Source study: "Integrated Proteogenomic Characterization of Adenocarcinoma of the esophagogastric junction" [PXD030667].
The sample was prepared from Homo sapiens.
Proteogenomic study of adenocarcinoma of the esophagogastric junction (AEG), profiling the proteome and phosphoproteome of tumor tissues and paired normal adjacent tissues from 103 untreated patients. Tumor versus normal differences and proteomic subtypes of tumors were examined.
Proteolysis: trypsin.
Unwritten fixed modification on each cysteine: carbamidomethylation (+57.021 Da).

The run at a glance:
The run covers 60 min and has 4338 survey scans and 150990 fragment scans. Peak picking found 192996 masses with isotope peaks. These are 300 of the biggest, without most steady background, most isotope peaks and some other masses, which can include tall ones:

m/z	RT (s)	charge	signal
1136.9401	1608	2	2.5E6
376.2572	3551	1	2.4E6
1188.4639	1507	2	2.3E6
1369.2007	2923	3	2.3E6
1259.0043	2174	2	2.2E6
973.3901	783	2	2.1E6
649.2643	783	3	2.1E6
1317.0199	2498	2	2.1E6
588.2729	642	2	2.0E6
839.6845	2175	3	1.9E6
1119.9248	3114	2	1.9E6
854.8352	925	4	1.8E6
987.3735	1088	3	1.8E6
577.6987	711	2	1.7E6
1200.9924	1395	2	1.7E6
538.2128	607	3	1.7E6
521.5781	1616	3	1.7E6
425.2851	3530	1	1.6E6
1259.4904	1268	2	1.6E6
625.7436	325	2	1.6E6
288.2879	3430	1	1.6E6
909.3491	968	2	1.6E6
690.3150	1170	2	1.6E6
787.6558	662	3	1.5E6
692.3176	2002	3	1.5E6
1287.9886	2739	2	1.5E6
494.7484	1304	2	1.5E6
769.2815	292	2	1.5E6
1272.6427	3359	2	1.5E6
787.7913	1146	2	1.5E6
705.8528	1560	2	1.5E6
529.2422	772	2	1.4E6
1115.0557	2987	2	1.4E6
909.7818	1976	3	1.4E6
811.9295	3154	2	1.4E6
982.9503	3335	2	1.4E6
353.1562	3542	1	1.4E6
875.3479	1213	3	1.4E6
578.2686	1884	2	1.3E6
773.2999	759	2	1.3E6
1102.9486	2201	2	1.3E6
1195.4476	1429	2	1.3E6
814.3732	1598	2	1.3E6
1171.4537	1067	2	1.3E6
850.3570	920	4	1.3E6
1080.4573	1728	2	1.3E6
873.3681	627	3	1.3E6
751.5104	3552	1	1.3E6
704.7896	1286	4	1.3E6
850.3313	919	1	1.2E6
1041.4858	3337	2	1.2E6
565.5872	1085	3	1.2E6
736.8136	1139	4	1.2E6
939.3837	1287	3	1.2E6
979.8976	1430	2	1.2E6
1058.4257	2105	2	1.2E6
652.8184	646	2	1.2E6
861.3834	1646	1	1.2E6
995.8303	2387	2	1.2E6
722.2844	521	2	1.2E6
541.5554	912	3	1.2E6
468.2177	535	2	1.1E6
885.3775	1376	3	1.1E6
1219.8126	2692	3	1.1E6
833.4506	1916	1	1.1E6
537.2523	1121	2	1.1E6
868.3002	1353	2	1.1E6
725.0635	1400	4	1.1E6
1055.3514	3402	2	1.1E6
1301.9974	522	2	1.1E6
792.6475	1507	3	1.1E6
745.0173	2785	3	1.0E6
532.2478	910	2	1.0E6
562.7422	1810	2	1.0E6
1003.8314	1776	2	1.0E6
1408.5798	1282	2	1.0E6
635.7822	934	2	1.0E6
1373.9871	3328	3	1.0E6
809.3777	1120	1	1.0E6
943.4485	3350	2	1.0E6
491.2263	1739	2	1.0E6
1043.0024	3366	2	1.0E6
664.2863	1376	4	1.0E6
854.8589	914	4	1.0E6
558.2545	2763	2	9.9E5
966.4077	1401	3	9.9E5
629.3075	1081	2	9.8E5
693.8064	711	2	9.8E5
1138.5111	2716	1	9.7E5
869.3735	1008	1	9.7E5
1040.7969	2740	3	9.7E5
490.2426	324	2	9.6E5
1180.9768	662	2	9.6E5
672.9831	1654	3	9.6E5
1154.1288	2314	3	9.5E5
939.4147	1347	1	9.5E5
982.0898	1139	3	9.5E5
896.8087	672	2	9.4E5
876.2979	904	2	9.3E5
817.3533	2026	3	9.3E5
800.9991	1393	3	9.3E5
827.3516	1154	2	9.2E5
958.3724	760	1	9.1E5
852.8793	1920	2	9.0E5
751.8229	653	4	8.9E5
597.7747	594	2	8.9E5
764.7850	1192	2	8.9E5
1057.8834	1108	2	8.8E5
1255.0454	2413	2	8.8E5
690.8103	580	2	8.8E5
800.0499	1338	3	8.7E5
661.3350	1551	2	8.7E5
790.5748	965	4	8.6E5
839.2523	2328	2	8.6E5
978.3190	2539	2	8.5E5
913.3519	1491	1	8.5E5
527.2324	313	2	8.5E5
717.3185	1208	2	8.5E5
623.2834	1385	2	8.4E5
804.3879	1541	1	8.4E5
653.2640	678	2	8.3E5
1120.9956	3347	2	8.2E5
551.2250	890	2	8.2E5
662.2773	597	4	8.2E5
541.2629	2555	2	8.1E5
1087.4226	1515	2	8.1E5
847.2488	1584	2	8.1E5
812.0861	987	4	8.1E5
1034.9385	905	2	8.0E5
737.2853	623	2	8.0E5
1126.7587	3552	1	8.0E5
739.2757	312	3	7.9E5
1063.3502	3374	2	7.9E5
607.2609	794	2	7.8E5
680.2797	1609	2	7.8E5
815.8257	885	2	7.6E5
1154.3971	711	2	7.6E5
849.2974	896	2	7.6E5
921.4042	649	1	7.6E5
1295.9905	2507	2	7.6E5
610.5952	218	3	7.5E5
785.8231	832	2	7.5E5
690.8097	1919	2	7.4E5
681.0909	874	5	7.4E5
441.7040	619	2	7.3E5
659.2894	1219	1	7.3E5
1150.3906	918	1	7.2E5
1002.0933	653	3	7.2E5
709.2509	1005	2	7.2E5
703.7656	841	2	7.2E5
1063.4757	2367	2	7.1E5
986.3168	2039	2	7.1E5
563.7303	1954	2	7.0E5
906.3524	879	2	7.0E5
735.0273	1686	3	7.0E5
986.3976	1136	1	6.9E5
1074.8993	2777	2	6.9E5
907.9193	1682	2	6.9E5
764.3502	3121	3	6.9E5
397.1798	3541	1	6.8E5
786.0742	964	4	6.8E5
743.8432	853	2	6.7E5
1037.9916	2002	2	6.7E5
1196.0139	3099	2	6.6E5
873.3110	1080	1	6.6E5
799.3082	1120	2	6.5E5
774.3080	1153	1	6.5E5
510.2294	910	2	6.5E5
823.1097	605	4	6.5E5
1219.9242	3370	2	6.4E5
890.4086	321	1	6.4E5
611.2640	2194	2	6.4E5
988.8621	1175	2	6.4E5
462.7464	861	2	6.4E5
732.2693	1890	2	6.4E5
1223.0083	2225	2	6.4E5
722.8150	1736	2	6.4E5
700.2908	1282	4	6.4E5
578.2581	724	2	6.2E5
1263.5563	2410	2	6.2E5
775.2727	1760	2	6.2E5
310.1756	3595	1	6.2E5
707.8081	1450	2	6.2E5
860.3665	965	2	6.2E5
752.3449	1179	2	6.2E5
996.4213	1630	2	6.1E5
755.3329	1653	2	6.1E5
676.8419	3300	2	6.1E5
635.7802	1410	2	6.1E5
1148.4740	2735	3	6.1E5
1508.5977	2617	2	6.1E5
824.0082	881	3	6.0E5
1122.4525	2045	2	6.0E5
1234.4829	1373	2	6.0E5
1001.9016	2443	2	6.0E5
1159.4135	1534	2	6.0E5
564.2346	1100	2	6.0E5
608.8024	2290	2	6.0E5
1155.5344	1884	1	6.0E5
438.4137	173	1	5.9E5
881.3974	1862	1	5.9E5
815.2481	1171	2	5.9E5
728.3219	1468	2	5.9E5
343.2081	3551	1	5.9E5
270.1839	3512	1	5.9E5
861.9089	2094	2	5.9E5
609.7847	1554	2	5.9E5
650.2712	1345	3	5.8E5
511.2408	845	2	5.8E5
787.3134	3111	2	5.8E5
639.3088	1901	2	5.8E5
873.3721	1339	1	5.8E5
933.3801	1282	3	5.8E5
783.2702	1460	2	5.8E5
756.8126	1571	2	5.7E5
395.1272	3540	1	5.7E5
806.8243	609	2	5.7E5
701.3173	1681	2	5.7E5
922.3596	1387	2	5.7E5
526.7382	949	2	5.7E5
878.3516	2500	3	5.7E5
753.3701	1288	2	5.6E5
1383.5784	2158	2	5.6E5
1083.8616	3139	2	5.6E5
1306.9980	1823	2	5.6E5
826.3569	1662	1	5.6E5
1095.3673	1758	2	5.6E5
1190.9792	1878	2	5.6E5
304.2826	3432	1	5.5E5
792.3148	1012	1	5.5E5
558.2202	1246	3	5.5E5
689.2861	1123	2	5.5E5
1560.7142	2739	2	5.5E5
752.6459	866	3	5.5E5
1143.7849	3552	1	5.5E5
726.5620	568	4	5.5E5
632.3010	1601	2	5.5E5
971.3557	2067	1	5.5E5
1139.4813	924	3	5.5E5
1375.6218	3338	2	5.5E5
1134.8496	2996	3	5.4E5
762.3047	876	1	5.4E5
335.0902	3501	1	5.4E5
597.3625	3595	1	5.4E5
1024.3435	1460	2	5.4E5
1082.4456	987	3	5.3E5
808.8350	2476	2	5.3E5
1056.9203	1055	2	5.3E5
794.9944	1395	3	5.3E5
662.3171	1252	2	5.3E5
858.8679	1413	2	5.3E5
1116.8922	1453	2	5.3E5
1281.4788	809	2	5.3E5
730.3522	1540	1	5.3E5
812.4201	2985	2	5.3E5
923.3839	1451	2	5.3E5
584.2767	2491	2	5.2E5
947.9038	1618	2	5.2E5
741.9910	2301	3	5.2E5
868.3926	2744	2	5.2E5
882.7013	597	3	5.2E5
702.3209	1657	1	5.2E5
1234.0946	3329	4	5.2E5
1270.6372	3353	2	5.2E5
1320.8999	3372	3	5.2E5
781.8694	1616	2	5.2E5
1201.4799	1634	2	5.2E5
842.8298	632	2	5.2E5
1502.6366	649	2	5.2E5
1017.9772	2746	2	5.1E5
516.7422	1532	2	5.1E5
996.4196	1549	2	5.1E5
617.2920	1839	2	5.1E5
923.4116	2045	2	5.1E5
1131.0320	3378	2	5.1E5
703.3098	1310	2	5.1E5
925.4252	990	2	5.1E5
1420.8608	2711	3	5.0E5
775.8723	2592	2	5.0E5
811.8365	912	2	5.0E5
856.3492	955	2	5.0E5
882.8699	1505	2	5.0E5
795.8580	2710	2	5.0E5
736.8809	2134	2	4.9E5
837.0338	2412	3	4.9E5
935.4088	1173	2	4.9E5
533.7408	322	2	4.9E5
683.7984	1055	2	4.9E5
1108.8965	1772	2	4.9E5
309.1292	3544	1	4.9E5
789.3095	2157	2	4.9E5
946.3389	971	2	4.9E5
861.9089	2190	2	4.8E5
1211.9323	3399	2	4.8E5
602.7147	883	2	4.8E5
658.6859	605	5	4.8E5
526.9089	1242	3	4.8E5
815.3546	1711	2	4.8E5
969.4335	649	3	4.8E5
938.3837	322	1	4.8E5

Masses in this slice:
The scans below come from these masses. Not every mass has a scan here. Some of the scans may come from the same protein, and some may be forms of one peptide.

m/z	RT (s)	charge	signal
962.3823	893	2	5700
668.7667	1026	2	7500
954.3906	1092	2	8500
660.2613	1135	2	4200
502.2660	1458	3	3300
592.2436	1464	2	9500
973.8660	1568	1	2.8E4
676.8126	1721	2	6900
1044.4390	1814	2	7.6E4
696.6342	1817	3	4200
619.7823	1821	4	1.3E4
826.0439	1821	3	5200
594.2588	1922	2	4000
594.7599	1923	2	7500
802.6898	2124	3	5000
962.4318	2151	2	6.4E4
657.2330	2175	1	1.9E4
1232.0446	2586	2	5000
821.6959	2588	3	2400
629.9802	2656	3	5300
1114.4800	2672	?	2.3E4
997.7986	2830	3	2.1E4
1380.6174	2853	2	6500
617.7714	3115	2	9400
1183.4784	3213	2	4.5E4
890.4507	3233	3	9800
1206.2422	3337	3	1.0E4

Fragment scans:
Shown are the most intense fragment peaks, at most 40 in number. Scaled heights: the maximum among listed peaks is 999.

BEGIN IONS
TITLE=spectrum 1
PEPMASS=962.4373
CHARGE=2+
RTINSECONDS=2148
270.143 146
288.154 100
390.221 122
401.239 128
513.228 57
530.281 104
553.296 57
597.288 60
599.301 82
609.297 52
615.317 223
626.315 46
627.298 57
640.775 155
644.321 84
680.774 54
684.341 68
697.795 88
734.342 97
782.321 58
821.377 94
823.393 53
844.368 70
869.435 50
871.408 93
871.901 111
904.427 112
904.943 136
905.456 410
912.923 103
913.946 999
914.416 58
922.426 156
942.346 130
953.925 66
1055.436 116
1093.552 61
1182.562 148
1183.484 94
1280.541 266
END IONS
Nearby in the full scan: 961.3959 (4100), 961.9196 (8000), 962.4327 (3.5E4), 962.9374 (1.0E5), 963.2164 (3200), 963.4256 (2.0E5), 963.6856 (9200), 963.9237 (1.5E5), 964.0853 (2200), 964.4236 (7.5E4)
Candidates:
  STVIENPGALCS[Phospho]PQSQR 0.98
Interpreted peaks: 1280.541: y11, 615.317: y5, 640.775: y11^2, 1182.562: y11-H3PO4, 270.143: b3-H2O, 942.346: y7, 401.239: b4, 1055.436: y8, 530.281: b5, 288.154: b3, 1183.484: y10, 697.795: y12^2, 644.321: b6, 844.368: y7-H3PO4, 684.341: y6-H3PO4, 953.925: prec-NH3^2, 782.321: y6, 627.298: b6-NH3, 869.435: b9, 626.315: b6-H2O

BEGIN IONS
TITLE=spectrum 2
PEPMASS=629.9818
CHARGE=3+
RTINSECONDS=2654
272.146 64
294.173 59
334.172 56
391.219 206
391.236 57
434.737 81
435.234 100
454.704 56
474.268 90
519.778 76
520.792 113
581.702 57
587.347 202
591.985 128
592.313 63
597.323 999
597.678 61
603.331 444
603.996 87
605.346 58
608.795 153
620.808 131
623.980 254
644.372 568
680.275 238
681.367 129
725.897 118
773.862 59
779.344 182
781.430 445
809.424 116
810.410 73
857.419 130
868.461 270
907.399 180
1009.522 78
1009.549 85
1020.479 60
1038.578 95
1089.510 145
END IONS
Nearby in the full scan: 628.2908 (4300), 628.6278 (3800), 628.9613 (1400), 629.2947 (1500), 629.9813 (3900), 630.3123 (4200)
Candidates:
  RNS[Phospho]IEVAGLSHGLEGLR 0.99
Interpreted peaks: 597.323: prec-H3PO4^3, 644.372: y6, 781.430: y7, 868.461: y8, 623.980: prec-H2O^3, 680.275: b5, 391.219: y7^2, 587.347: y5, 779.344: b6, 907.399: b8, 1089.510: b10-H2O, 857.419: b16^2, 681.367: b6-H3PO4, 725.897: y14^2, 809.424: b8-H3PO4, 1038.578: y10, 474.268: y4, 1009.549: b10-H3PO4, 434.737: y8^2, 519.778: y10^2, 1020.479: b9, 294.173: y5^2

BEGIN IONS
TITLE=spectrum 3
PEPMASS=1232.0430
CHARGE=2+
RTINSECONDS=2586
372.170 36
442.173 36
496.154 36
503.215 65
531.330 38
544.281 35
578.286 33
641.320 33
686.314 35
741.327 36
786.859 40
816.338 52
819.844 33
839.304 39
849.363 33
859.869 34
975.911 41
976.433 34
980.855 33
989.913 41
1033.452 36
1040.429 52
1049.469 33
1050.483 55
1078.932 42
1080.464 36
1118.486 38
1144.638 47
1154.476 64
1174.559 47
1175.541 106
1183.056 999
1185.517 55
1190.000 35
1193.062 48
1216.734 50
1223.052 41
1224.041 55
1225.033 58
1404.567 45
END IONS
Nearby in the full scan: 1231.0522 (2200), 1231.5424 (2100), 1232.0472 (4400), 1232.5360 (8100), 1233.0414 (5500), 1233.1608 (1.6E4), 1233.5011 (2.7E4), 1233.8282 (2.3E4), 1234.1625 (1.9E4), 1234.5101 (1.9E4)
Candidates:
  RDGS[Phospho]SQQLQGYIPSNYVAEDR 0.45
  RDGSS[Phospho]QQLQGYIPSNYVAEDR 0.15
Same sequence; the site is what is uncertain.
Interpreted peaks (best match): 1183.056: prec-H3PO4^2, 1050.483: y9, 1223.052: prec-H2O^2, 839.304: b7, 1033.452: y9-NH3, 1080.464: b9, 496.154: b4, 741.327: b7-H3PO4, 849.363: y7-NH3

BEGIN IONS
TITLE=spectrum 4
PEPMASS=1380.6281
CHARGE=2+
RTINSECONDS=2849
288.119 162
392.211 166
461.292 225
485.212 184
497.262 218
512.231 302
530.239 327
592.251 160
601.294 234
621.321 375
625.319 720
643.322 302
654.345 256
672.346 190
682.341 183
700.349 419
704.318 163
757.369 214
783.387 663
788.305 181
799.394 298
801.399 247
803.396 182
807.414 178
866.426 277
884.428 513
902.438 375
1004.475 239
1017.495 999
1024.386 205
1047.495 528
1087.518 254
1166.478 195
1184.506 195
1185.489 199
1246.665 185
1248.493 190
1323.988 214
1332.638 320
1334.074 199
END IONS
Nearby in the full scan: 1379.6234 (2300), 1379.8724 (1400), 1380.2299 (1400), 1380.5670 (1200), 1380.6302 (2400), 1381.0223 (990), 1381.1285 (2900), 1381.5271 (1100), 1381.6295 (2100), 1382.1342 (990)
Candidates:
  GELETLGTTYPAETLS[Phospho]PGGNATQSGTK 0.90
Interpreted peaks: 1017.495: y11, 625.319: b6-H2O, 783.387: b8-H2O, 1047.495: b10-H2O, 884.428: b9-H2O, 700.349: b7, 621.321: y6, 902.438: b9, 530.239: b5, 512.231: b5-H2O, 643.322: b6, 799.394: y17-H3PO4^2, 801.399: b8, 1166.478: y12-H2O, 1184.506: y12, 682.341: b7-H2O, 392.211: y4

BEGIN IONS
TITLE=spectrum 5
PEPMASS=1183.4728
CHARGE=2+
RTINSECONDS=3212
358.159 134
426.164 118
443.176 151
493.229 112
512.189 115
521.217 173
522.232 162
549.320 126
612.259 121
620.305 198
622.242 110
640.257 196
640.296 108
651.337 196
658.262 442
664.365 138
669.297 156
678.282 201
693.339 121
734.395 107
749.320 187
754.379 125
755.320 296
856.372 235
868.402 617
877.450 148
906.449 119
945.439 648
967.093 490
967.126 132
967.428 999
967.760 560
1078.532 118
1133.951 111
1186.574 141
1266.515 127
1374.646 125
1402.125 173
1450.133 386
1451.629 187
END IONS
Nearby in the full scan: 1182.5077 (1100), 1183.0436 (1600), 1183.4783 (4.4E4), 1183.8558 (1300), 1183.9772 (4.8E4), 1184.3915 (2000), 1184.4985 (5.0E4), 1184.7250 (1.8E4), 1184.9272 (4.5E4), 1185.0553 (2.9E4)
Candidates:
  LEDYFETDSSYS[Phospho]DANNFIR 0.70
  LEDYFETDSS[Phospho]YSDANNFIR 0.10
Same sequence; the site is what is uncertain.
Interpreted peaks (best match): 521.217: b4, 358.159: b3, 1266.515: y10, 549.320: y4, 493.229: a4, 734.395: y6

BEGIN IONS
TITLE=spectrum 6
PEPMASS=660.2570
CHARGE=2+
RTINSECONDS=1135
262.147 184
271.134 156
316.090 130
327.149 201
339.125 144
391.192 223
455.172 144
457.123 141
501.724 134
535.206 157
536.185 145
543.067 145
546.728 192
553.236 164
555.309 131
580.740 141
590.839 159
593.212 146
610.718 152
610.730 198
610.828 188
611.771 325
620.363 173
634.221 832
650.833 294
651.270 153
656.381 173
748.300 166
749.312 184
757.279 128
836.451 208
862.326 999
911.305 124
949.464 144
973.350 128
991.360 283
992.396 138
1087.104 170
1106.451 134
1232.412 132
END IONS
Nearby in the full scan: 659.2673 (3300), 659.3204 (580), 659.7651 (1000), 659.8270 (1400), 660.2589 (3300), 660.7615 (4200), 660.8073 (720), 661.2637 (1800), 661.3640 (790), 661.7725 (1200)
Candidates:
  VDNEDIY[Phospho]ESR 0.98
Interpreted peaks: 862.326: y6, 634.221: y4, 991.360: y7, 391.192: y3, 610.730: y9^2, 262.147: y2, 973.350: y7-H2O, 911.305: b7-H2O

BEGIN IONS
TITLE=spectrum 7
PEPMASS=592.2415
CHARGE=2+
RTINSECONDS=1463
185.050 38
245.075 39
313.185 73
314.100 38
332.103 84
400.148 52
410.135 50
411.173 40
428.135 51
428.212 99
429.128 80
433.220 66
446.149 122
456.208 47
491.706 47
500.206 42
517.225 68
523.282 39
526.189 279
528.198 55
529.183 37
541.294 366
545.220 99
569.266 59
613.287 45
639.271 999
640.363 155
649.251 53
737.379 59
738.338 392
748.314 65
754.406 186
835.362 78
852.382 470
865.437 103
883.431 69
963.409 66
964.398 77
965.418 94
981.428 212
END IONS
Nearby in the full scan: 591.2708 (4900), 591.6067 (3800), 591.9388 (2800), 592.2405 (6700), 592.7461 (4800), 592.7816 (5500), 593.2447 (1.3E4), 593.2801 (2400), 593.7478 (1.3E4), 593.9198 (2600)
Candidates:
  SDENVLDS[Phospho]PK 0.99
Interpreted peaks: 639.271: y5, 852.382: y7, 738.338: y6, 541.294: y5-H3PO4, 526.189: y4, 981.428: y8, 754.406: y7-H3PO4, 640.363: y6-H3PO4, 446.149: b4, 545.220: b5, 428.212: y4-H3PO4, 332.103: b3, 429.128: b4-NH3, 835.362: y7-NH3, 964.398: y8-NH3, 313.185: y3-H3PO4, 517.225: a5, 963.409: y8-H2O, 528.198: b5-NH3, 428.135: b4-H2O, 245.075: internal-DE, 314.100: b3-H2O

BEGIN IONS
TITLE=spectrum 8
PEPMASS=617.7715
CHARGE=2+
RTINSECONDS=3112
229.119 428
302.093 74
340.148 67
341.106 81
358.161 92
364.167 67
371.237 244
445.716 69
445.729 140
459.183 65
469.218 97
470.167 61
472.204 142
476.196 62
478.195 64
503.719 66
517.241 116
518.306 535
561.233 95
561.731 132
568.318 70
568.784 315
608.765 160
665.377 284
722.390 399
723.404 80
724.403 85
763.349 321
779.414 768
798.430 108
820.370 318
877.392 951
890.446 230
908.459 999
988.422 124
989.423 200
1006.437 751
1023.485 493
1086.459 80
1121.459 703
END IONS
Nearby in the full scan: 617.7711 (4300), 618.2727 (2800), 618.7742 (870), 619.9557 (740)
Candidates:
  LDEGGFFLT[Phospho]R 0.99
Interpreted peaks: 908.459: y8-H3PO4, 877.392: y7, 779.414: y7-H3PO4, 1006.437: y8, 1121.459: y9, 518.306: y4-H3PO4, 1023.485: y9-H3PO4, 229.119: b2, 722.390: y6-H3PO4, 763.349: y5, 820.370: y6, 568.784: prec-H3PO4^2, 665.377: y5-H3PO4, 371.237: y3-H3PO4, 989.423: y8-NH3, 608.765: prec-H2O^2, 472.204: b5, 561.731: y9^2+i, 988.422: y8-H2O, 469.218: y3, 561.233: y9^2, 358.161: b3, 340.148: b3-H2O, 503.719: y8^2

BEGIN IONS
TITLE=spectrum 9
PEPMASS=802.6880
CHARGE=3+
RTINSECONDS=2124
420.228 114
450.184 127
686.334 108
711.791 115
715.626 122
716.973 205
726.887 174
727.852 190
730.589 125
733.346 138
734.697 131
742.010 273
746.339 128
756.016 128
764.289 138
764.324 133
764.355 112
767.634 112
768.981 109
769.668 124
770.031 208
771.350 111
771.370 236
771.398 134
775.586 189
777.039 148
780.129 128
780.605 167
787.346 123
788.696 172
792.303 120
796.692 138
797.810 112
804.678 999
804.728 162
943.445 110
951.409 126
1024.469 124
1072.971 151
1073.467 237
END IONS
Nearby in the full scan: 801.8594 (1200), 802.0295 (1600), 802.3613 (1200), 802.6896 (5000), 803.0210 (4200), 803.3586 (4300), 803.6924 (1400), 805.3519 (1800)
Candidates:
  GSIYHSVEGPLTGHGES[Phospho]IQDSR 0.35
  GSIYHSVEGPLTGHGESIQDS[Phospho]R 0.15
Same sequence; the site is what is uncertain.
Interpreted peaks (best match): 1073.467: b20^2+i, 770.031: prec-H3PO4^3, 1072.971: b20^2, 796.692: prec-H2O^3, 951.409: b18^2

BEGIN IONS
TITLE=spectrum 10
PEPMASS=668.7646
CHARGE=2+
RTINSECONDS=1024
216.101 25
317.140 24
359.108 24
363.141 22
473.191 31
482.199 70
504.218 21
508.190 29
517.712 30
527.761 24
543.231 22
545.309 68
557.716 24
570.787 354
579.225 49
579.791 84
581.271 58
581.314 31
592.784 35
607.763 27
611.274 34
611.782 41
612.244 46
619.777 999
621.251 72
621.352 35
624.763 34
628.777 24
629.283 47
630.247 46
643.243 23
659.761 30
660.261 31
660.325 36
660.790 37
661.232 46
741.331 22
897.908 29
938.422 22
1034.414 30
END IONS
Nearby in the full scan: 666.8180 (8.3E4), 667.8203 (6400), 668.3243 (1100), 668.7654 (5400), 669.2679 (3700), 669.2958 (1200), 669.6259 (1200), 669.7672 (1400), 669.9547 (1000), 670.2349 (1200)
Candidates:
  S[Phospho]RSVS[Phospho]DSSVPR 0.40
  S[Phospho]RS[Phospho]VSDSSVPR 0.10
  SRS[Phospho]VS[Phospho]DSSVPR 0.10
Same sequence; the site is what is uncertain.
Interpreted peaks (best match): 619.777: prec-H3PO4^2, 545.309: y5, 579.225: b5-H3PO4, 660.325: y6, 660.261: prec-NH3^2, 659.761: prec-H2O^2

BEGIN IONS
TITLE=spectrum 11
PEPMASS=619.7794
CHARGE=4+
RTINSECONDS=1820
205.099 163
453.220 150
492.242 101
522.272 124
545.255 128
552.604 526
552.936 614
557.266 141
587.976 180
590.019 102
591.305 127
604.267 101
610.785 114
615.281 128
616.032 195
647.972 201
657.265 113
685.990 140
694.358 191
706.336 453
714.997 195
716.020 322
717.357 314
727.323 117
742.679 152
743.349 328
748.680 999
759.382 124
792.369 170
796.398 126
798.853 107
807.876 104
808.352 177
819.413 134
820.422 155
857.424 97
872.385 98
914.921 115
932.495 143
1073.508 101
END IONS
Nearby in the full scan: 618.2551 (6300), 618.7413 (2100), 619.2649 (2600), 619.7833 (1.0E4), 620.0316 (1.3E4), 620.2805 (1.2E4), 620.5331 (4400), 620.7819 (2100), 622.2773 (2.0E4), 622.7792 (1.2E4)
Candidates:
  TMTSNLEKS[Phospho]SQEQLLDAAHHR 0.45
  TMTSNLEKSS[Phospho]QEQLLDAAHHR 0.35
  TMTS[Phospho]NLEKSSQEQLLDAAHHR 0.10
Same sequence; the site is what is uncertain.
Interpreted peaks (best match): 748.680: y19^3, 706.336: y6, 647.972: y16^3, 714.997: y18^3, 792.369: y20^3, 205.099: a2, 453.220: b8^2, 932.495: y8, 685.990: y17^3, 819.413: y7, 615.281: prec-H2O^4, 591.305: y5, 522.272: y9-NH3^2, 914.921: y15^2, 1073.508: y19-H3PO4^2

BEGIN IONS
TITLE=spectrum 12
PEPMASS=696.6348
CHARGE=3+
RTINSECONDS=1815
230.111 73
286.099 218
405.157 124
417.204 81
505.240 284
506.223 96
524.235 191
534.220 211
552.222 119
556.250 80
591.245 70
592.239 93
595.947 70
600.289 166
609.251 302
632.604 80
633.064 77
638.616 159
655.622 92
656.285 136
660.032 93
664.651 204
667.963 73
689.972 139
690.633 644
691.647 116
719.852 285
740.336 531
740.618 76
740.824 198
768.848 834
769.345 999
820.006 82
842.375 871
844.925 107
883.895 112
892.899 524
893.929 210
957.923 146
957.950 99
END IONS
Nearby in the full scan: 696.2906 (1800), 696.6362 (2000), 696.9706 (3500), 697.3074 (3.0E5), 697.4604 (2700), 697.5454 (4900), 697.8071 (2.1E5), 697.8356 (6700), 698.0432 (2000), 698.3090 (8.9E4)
Candidates:
  SSETFGPAGVRS[Phospho]PTEPTCK 0.70
  SSETFGPAGVRSPT[Phospho]EPTCK 0.20
Same sequence; the site is what is uncertain.
Interpreted peaks (best match): 769.345: y14^2+i, 842.375: y15^2, 768.848: y14^2, 690.633: prec-H2O^3, 740.336: y13^2, 892.899: y16^2, 609.251: b6, 719.852: y14-H3PO4^2, 505.240: y4, 286.099: b3-H2O, 534.220: b5-H2O, 524.235: a5, 638.616: y17^3, 656.285: y11^2, 405.157: b4, 552.222: b5, 883.895: y16-H2O^2, 591.245: b6-H2O

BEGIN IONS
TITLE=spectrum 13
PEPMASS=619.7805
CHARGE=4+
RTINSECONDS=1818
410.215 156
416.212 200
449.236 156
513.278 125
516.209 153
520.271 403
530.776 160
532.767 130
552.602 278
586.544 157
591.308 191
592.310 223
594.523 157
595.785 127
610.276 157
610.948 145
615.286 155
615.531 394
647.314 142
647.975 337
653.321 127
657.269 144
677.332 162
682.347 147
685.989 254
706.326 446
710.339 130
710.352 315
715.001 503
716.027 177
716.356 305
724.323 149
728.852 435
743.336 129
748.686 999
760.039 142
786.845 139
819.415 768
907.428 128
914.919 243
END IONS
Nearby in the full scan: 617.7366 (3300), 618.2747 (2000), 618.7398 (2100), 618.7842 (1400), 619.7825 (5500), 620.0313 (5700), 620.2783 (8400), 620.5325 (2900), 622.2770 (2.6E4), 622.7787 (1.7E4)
Candidates:
  TMTSNLEKS[Phospho]SQEQLLDAAHHR 0.35
  TMTSNLEKSS[Phospho]QEQLLDAAHHR 0.30
  TMTS[Phospho]NLEKSSQEQLLDAAHHR 0.15
  T[Phospho]MTSNLEKSSQEQLLDAAHHR 0.10
Same sequence; the site is what is uncertain.
Interpreted peaks (best match): 748.686: y19^3, 819.415: y7, 715.001: y18^3, 706.326: y6, 520.271: y4, 615.531: prec-NH3^4, 647.975: y16^3, 685.989: y17^3, 914.919: y15^2, 416.212: internal-TSNL, 591.308: y5, 530.776: y9^2, 594.523: y20^4, 610.276: y15^3, 410.215: y7^2, 449.236: y3, 615.286: prec-H2O^4

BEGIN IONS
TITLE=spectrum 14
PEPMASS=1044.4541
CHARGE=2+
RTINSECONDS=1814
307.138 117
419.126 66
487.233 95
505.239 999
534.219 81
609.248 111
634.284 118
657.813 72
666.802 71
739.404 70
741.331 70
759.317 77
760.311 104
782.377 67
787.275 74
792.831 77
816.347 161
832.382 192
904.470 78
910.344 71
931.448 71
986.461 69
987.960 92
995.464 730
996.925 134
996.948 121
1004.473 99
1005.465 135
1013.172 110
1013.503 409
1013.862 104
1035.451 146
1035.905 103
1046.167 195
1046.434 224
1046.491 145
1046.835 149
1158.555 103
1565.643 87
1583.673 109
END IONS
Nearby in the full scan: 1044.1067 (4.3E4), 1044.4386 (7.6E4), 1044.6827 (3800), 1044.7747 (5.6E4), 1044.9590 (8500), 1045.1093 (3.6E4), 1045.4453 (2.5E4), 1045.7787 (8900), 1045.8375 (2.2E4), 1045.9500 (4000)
Candidates:
  SSETFGPAGVRS[Phospho]PTEPTCK 0.90
Interpreted peaks: 505.239: y4, 995.464: prec-H3PO4^2, 832.382: y7, 816.347: b9-H2O, 1035.451: prec-H2O^2, 634.284: y5, 307.138: y2, 609.248: b6, 1583.673: b15, 1158.555: b12-H3PO4, 487.233: y4-H2O, 1565.643: b15-H2O, 534.219: b5-H2O, 759.317: b8-H2O

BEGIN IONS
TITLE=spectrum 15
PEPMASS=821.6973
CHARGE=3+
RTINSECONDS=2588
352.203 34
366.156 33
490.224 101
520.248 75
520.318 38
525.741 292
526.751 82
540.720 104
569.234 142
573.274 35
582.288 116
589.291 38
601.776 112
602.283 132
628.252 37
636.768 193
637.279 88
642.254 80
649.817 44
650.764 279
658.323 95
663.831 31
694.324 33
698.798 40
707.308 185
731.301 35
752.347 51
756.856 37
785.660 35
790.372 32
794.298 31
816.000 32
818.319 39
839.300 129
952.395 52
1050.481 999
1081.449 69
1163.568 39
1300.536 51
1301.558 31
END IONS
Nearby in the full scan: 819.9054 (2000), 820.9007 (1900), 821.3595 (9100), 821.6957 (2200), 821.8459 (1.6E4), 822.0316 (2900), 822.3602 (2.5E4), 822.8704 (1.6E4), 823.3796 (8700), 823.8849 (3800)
Candidates:
  RDGSS[Phospho]QQLQGYIPSNYVAEDR 0.45
  RDGS[Phospho]SQQLQGYIPSNYVAEDR 0.45
Same sequence; the site is what is uncertain.
Interpreted peaks (best match): 1050.481: y9, 525.741: y9^2, 650.764: b11^2, 707.308: b12^2, 569.234: b10^2, 602.283: b11-H3PO4^2+i, 839.300: b7, 582.288: y10^2, 601.776: b11-H3PO4^2, 540.720: b9^2, 490.224: y4, 658.323: b12-H3PO4^2, 642.254: b11-NH3^2, 520.248: b10-H3PO4^2, 952.395: b8, 1300.536: b11, 752.347: y6, 698.798: b12-NH3^2, 1163.568: y10, 589.291: y5, 573.274: y10-H2O^2, 663.831: y11^2

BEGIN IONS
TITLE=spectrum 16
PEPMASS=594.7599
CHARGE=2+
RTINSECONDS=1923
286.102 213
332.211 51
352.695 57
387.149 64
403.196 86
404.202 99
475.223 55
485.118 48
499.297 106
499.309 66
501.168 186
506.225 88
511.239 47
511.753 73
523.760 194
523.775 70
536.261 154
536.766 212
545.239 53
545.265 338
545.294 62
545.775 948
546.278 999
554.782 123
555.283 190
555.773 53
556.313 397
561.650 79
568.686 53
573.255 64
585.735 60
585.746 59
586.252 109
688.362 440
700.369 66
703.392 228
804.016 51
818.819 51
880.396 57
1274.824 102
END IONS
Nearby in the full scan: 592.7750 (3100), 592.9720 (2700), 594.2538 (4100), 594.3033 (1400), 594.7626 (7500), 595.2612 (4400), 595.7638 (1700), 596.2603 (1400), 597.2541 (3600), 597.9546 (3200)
Candidates:
  SS[Phospho]ETFGPAGVR with an M+1 precursor 0.45
  S[Phospho]SETFGPAGVR with an M+1 precursor 0.30
  SSET[Phospho]FGPAGVR with an M+1 precursor 0.10
Same sequence; the site is what is uncertain.
Interpreted peaks (best match): 556.313: y6, 545.265: prec-H3PO4^2, 703.392: y7, 286.102: b3-H3PO4, 586.252: prec-NH3^2+i, 499.297: y5, 403.196: internal-TFGP, 387.149: b4-H3PO4, 585.746: prec-NH3^2, 485.118: b4

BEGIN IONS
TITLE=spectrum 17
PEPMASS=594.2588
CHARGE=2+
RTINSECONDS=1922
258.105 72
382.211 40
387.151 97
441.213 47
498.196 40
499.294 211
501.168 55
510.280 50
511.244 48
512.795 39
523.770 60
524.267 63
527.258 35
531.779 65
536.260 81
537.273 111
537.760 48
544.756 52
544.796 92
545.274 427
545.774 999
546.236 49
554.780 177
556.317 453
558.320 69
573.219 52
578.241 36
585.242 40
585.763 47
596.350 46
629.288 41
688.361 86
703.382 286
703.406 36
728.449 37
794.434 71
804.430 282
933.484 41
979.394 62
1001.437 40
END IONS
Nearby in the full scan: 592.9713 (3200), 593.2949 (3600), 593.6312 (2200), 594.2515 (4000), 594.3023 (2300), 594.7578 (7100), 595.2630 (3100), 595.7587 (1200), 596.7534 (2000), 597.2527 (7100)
Candidates:
  S[Phospho]SETFGPAGVR 0.65
  SS[Phospho]ETFGPAGVR 0.35
Same sequence; the site is what is uncertain.
Interpreted peaks (best match): 556.317: y6, 703.382: y7, 804.430: y8, 499.294: y5, 387.151: b4-H3PO4, 933.484: y9, 585.242: prec-H2O^2

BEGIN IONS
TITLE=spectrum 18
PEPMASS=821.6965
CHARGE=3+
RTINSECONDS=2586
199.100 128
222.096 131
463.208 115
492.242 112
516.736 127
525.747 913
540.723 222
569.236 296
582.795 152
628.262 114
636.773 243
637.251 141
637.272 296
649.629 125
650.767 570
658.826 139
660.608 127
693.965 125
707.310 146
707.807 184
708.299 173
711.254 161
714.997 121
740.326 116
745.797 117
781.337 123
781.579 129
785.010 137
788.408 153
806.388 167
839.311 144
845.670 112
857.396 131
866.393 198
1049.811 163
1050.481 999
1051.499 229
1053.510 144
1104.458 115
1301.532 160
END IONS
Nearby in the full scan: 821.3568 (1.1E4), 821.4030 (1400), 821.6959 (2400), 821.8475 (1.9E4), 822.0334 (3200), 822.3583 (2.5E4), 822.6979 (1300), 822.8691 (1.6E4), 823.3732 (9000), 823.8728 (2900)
Candidates:
  RDGS[Phospho]SQQLQGYIPSNYVAEDR 0.50
  RDGSS[Phospho]QQLQGYIPSNYVAEDR 0.35
Same sequence; the site is what is uncertain.
Interpreted peaks (best match): 1050.481: y9, 525.747: y9^2, 650.767: b11^2, 569.236: b10^2, 540.723: b9^2, 866.393: y7, 707.807: b12^2+i, 711.254: b6, 707.310: b12^2, 839.311: b7, 516.736: y9-H2O^2

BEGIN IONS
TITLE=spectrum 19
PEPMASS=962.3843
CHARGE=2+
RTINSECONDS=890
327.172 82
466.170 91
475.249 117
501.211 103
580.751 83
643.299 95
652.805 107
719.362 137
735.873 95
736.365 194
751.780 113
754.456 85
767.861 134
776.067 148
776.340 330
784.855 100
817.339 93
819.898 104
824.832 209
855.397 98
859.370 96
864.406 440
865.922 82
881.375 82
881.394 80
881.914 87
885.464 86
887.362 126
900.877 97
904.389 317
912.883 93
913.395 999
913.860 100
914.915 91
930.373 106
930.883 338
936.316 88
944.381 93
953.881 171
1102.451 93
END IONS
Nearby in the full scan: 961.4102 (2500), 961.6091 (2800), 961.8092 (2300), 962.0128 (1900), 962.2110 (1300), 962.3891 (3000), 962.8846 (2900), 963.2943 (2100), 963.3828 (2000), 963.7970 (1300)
Candidates:
  M[Oxidation]QPQSS[Phospho]GSLRS[Phospho]NAGAEK 0.15
  M[Oxidation]QPQS[Phospho]SGSLRS[Phospho]NAGAEK 0.10
  M[Oxidation]QPQSSGS[Phospho]LRS[Phospho]NAGAEK 0.10
  M[Oxidation]QPQS[Phospho]SGS[Phospho]LRSNAGAEK 0.10
Same sequence; the site is what is uncertain.
Interpreted peaks (best match): 913.395: prec-H3PO4^2, 824.832: y15^2, 953.881: prec-NH3^2, 475.249: y5, 751.780: b13-H2O^2, 501.211: b4

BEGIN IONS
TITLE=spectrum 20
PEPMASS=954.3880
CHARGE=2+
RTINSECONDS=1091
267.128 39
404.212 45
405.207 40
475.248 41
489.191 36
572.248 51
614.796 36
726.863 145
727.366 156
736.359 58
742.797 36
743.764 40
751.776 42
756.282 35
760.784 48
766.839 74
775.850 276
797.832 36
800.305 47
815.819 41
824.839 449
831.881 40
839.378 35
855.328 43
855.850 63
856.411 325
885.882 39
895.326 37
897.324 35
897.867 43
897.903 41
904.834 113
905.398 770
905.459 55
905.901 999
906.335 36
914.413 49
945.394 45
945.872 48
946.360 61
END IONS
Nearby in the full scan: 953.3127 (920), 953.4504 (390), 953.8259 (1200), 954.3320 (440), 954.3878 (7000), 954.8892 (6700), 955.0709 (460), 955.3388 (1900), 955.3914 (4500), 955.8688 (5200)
Candidates:
  MQPQSSGS[Phospho]LRS[Phospho]NAGAEK 0.40
  MQPQSS[Phospho]GSLRS[Phospho]NAGAEK 0.30
  MQPQSS[Phospho]GS[Phospho]LRSNAGAEK 0.10
  MQPQS[Phospho]SGSLRS[Phospho]NAGAEK 0.05
Same sequence; the site is what is uncertain.
Interpreted peaks (best match): 905.901: prec-H3PO4^2+i, 905.398: prec-H3PO4^2, 824.839: y15^2, 775.850: y15-H3PO4^2, 572.248: b5, 945.872: prec-NH3^2, 404.212: y4, 475.248: y5, 815.819: y15-H2O^2, 756.282: y7

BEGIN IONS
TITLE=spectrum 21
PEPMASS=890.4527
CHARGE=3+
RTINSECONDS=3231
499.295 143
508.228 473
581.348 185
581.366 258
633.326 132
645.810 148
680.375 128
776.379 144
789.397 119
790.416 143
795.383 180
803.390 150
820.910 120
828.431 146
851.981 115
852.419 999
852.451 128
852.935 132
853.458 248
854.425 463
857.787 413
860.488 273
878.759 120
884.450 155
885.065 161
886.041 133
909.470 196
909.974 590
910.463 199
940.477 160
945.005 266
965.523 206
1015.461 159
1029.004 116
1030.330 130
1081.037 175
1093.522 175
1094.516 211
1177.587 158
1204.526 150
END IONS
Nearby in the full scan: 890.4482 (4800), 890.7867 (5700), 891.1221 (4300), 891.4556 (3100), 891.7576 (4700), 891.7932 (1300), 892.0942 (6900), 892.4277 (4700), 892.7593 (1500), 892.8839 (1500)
Candidates:
  STKPSLS[Phospho]PSKPQSSLVIPTSLFCK 0.20
  STKPS[Phospho]LSPSKPQSSLVIPTSLFCK 0.15
  S[Phospho]TKPSLSPSKPQSSLVIPTSLFCK 0.15
Same sequence; the site is what is uncertain.
Interpreted peaks (best match): 852.419: y7, 857.787: prec-H3PO4^3, 860.488: b17-H3PO4^2, 945.005: y17^2, 1094.516: b10+i, 965.523: y8, 909.470: b17^2, 1093.522: b10, 884.450: prec-H2O^3, 803.390: b15^2, 852.935: b16^2

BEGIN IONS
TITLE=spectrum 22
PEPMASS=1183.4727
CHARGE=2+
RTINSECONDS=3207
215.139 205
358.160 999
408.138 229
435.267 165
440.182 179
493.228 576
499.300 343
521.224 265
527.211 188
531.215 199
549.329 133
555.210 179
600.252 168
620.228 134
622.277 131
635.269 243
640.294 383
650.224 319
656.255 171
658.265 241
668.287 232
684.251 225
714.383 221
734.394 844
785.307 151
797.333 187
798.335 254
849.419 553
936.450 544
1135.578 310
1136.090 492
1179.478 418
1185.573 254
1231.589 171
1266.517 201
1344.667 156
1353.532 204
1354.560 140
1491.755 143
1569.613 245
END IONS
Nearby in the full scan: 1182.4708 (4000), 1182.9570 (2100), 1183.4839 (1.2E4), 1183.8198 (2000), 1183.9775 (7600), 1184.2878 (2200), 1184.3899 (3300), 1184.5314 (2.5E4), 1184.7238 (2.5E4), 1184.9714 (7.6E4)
Candidates:
  LEDYFETDSSY[Phospho]SDANNFIR 0.90
Interpreted peaks: 358.160: b3, 734.394: y6, 493.228: a4, 849.419: y7, 936.450: y8, 1179.478: y9, 640.294: a5, 521.224: b4, 1569.613: y13, 668.287: b5, 408.138: internal-EDY, 215.139: a2, 1353.532: y11, 1266.517: y10, 797.333: b6, 440.182: internal-YFE, 555.210: internal-EDYF, 435.267: y3, 785.307: y13^2

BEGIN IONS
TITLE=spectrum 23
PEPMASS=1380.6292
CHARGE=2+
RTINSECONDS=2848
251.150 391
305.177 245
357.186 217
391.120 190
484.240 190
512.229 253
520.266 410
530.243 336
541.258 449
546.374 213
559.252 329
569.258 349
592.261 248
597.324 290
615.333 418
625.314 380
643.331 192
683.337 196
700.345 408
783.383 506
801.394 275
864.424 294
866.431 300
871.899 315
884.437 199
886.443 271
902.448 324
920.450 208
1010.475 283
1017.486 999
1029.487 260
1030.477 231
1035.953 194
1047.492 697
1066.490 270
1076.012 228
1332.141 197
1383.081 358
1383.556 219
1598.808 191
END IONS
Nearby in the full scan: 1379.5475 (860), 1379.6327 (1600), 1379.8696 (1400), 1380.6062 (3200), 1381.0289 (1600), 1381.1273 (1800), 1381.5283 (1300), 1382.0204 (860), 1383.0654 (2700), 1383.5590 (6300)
Same precursor as scan 4 and at about the same time. Shared peaks include scan 4's b5, b6, b7, b8, b9 and y11.
Candidates:
  GELETLGTTYPAETLS[Phospho]PGGNATQSGTK 0.80
  GELETLGTTYPAET[Phospho]LSPGGNATQSGTK 0.10
Same sequence; the site is what is uncertain.
Interpreted peaks (best match): 1017.486: y11, 1047.492: b10-H2O, 783.383: b8-H2O, 615.333: a6, 520.266: y5, 700.345: b7, 625.314: b6-H2O, 530.243: b5, 902.448: b9, 1010.475: y21-H3PO4^2, 801.394: b8, 512.229: b5-H2O, 305.177: y3, 920.450: y10, 884.437: b9-H2O, 643.331: b6

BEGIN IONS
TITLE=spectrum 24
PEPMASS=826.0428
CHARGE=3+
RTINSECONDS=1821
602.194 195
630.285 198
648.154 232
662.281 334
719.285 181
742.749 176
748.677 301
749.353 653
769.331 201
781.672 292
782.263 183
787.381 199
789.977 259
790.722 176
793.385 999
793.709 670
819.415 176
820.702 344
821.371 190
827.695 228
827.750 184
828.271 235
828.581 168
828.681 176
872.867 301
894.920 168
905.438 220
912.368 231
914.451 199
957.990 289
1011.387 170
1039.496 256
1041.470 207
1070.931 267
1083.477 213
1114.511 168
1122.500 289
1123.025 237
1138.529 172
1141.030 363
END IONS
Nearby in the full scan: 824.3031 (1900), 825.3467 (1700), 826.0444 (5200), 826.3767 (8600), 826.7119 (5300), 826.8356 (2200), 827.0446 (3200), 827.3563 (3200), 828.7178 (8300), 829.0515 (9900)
Candidates:
  TMTS[Phospho]NLEKSSQEQLLDAAHHR 0.20
  TMTSNLEKS[Phospho]SQEQLLDAAHHR 0.10
  TMTSNLEKSS[Phospho]QEQLLDAAHHR 0.10
  T[Phospho]MTSNLEKSSQEQLLDAAHHR 0.10
Same sequence; the site is what is uncertain.
Interpreted peaks (best match): 793.385: prec-H3PO4^3, 630.285: b6-H3PO4, 819.415: y7

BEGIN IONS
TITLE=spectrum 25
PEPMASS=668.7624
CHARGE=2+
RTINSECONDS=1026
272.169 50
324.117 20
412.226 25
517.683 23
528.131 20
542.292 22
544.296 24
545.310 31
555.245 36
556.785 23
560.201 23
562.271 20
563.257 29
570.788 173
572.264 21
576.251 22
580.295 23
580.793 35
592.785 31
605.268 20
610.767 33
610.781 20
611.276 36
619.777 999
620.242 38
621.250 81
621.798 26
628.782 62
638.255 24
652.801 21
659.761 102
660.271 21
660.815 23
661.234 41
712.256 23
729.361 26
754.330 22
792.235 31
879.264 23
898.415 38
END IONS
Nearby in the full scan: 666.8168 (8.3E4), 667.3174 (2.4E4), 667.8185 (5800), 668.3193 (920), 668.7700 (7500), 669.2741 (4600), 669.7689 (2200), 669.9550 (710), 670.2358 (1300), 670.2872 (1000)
Candidates:
  S[Phospho]RSVS[Phospho]DSSVPR 0.55
  SRS[Phospho]VS[Phospho]DSSVPR 0.20
Same sequence; the site is what is uncertain.
Interpreted peaks (best match): 619.777: prec-H3PO4^2, 659.761: prec-H2O^2, 272.169: y2, 792.235: b6, 545.310: y5, 729.361: y7-H3PO4, 412.226: b4-H3PO4, 879.264: b7

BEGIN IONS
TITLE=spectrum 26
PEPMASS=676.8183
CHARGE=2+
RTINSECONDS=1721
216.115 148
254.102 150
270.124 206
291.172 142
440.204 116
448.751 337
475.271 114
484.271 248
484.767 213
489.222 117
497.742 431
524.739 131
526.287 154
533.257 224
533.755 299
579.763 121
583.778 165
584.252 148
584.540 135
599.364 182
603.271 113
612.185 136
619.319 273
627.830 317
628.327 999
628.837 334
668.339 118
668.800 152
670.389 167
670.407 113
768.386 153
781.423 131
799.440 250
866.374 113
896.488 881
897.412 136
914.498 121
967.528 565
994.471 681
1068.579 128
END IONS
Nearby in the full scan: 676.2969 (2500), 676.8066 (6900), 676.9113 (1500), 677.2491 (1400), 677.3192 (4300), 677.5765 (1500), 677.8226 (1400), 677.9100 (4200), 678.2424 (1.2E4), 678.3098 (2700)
Candidates:
  WTAPEAIRS[Phospho]NK 0.99
Interpreted peaks: 896.488: y8-H3PO4, 994.471: y8, 967.528: y9-H3PO4, 497.742: y8^2, 448.751: y8-H3PO4^2, 627.830: prec-H3PO4^2, 799.440: y7-H3PO4, 484.271: y9-H3PO4^2, 533.257: y9^2, 270.124: b2-H2O, 599.364: y5-H3PO4, 583.778: y10^2, 768.386: y6, 584.252: y4, 897.412: y7, 524.739: y9-NH3^2, 1068.579: y10-H3PO4, 489.222: y8-NH3^2, 440.204: y7-H2O^2, 670.407: y6-H3PO4

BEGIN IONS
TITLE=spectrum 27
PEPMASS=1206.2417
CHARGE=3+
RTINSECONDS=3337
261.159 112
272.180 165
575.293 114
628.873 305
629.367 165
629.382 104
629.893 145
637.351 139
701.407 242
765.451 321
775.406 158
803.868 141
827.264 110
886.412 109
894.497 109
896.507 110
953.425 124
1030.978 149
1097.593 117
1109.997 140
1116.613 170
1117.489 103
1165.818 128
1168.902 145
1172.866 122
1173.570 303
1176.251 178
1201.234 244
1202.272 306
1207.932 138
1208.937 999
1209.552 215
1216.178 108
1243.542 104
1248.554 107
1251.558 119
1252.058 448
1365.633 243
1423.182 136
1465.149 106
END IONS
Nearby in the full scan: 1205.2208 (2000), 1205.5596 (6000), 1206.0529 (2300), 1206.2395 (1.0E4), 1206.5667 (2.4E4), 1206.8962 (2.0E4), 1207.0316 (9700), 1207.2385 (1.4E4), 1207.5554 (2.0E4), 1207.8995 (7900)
Candidates:
  LFLGDQTINLPTSGPGTPDSIEGVSQHLS[Phospho]PESSR 0.25
  LFLGDQTINLPTSGPGTPDSIEGVS[Phospho]QHLSPESSR 0.10
  LFLGDQTINLPTSGPGTPDSIEGVSQHLSPESS[Phospho]R 0.10
  LFLGDQTINLPTSGPGTPDSIEGVSQHLSPES[Phospho]SR 0.05
Same sequence; the site is what is uncertain.
Interpreted peaks (best match): 1173.570: prec-H3PO4^3, 775.406: b7, 1423.182: y28-H3PO4^2, 1251.558: y24^2, 1097.593: b10-H2O, 261.159: b2

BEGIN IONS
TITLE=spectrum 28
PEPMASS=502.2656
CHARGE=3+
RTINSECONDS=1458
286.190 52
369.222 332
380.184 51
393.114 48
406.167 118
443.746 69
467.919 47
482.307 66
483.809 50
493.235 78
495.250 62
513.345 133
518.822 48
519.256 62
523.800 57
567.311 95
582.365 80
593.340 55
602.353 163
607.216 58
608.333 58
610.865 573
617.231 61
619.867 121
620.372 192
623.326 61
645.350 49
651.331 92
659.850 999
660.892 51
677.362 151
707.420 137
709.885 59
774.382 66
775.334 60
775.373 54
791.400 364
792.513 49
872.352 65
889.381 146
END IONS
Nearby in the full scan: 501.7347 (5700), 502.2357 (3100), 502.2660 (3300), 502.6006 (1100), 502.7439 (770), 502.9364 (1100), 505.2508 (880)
Candidates:
  SVGQSPLRS[Phospho]PLKR 0.60
  SVGQS[Phospho]PLRSPLKR 0.30
Same sequence; the site is what is uncertain.
Interpreted peaks (best match): 659.850: y11^2, 610.865: y11-H3PO4^2, 513.345: y4, 567.311: y9^2, 651.331: y11-NH3^2, 582.365: y5-H3PO4, 523.800: y8^2, 286.190: y2-NH3

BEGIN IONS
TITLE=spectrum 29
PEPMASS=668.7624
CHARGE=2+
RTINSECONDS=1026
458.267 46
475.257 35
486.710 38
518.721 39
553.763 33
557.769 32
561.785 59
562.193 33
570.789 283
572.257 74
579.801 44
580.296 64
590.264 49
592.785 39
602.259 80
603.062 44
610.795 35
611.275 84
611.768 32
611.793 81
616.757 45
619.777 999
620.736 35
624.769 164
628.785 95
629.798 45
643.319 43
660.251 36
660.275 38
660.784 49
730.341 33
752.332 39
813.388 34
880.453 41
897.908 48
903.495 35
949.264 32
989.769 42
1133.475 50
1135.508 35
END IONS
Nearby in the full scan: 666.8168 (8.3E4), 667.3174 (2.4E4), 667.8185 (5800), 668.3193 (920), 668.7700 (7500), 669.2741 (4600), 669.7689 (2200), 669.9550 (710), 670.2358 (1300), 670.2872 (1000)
Candidates:
  S[Phospho]RSVSDS[Phospho]SVPR 0.15
  S[Phospho]RSVS[Phospho]DSSVPR 0.10
  S[Phospho]RS[Phospho]VSDSSVPR 0.10
  S[Phospho]RSVSDSS[Phospho]VPR 0.05
Same sequence; the site is what is uncertain.
Interpreted peaks (best match): 619.777: prec-H3PO4^2, 458.267: y4, 660.251: prec-NH3^2, 949.264: b8-NH3

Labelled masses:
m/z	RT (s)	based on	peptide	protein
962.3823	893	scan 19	M[Oxidation]QPQSS[Phospho]GSLRS[Phospho]NAGAEK (only a guess)	BLTP1, if the peptide is right
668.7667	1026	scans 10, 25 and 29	S[Phospho]RSVS[Phospho]DSSVPR (uncertain)	BLTP1, if the peptide is right
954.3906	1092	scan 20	MQPQSSGS[Phospho]LRS[Phospho]NAGAEK (site uncertain)	BLTP1
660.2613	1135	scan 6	VDNEDIY[Phospho]ESR	FRK
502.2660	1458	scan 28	SVGQSPLRS[Phospho]PLKR (site uncertain)	BLTP1
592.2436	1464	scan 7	SDENVLDS[Phospho]PK	BLTP1
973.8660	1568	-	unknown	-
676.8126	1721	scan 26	WTAPEAIRS[Phospho]NK	FRK
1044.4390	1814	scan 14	SSETFGPAGVRS[Phospho]PTEPTCK	BLTP1
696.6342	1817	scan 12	SSETFGPAGVRS[Phospho]PTEPTCK (site uncertain)	BLTP1
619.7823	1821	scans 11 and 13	TMTSNLEKS[Phospho]SQEQLLDAAHHR (site uncertain)	BLTP1
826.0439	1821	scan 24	TMTS[Phospho]NLEKSSQEQLLDAAHHR (only a guess)	BLTP1, if the peptide is right
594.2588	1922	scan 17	S[Phospho]SETFGPAGVR (site uncertain)	BLTP1
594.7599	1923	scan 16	SS[Phospho]ETFGPAGVR with an M+1 precursor (site uncertain)	BLTP1
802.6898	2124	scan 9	GSIYHSVEGPLTGHGES[Phospho]IQDSR (only a guess)	BLTP1, if the peptide is right
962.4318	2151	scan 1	STVIENPGALCS[Phospho]PQSQR	FRK
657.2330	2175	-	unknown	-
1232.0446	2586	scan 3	RDGS[Phospho]SQQLQGYIPSNYVAEDR (only a guess)	FRK, if the peptide is right
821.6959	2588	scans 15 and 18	RDGS[Phospho]SQQLQGYIPSNYVAEDR (site uncertain)	FRK
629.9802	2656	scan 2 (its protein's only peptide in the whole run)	RNS[Phospho]IEVAGLSHGLEGLR	PTPN21 (rests on one peptide)
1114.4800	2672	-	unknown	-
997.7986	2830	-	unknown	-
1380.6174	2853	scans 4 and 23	GELETLGTTYPAETLS[Phospho]PGGNATQSGTK	BLTP1
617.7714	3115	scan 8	LDEGGFFLT[Phospho]R	FRK
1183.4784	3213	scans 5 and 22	LEDYFETDSSY[Phospho]SDANNFIR	FRK
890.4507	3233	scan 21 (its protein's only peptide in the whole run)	STKPSLS[Phospho]PSKPQSSLVIPTSLFCK (only a guess)	GUCY1A1, if the peptide is right (rests on one peptide)
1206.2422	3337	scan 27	LFLGDQTINLPTSGPGTPDSIEGVSQHLS[Phospho]PESSR (only a guess)	BLTP1, if the peptide is right

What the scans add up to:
- Scans 1, 5, 6, 8, 15, 18, 22 and 26: 6 peptides of Tyrosine-protein kinase FRK (FRK, P42685). These scans cover residues 26-42, 89-109, 170-179, 381-390, 399-409 and 487-505 of its 505 residues. Scan 3 may belong here too.
- Scans 4, 7, 11, 12, 13, 14, 16, 17, 20, 23 and 28: 7 peptides of Bridge-like lipid transfer protein family member 1 (BLTP1, Q2LD37). These scans cover residues 1297-1309, 1348-1357, 1798-1814, 2726-2744, 4082-4108 and 4604-4624 of its 5005 residues. Scans 9, 10, 19, 24, 25, 27 and 29 may belong here too.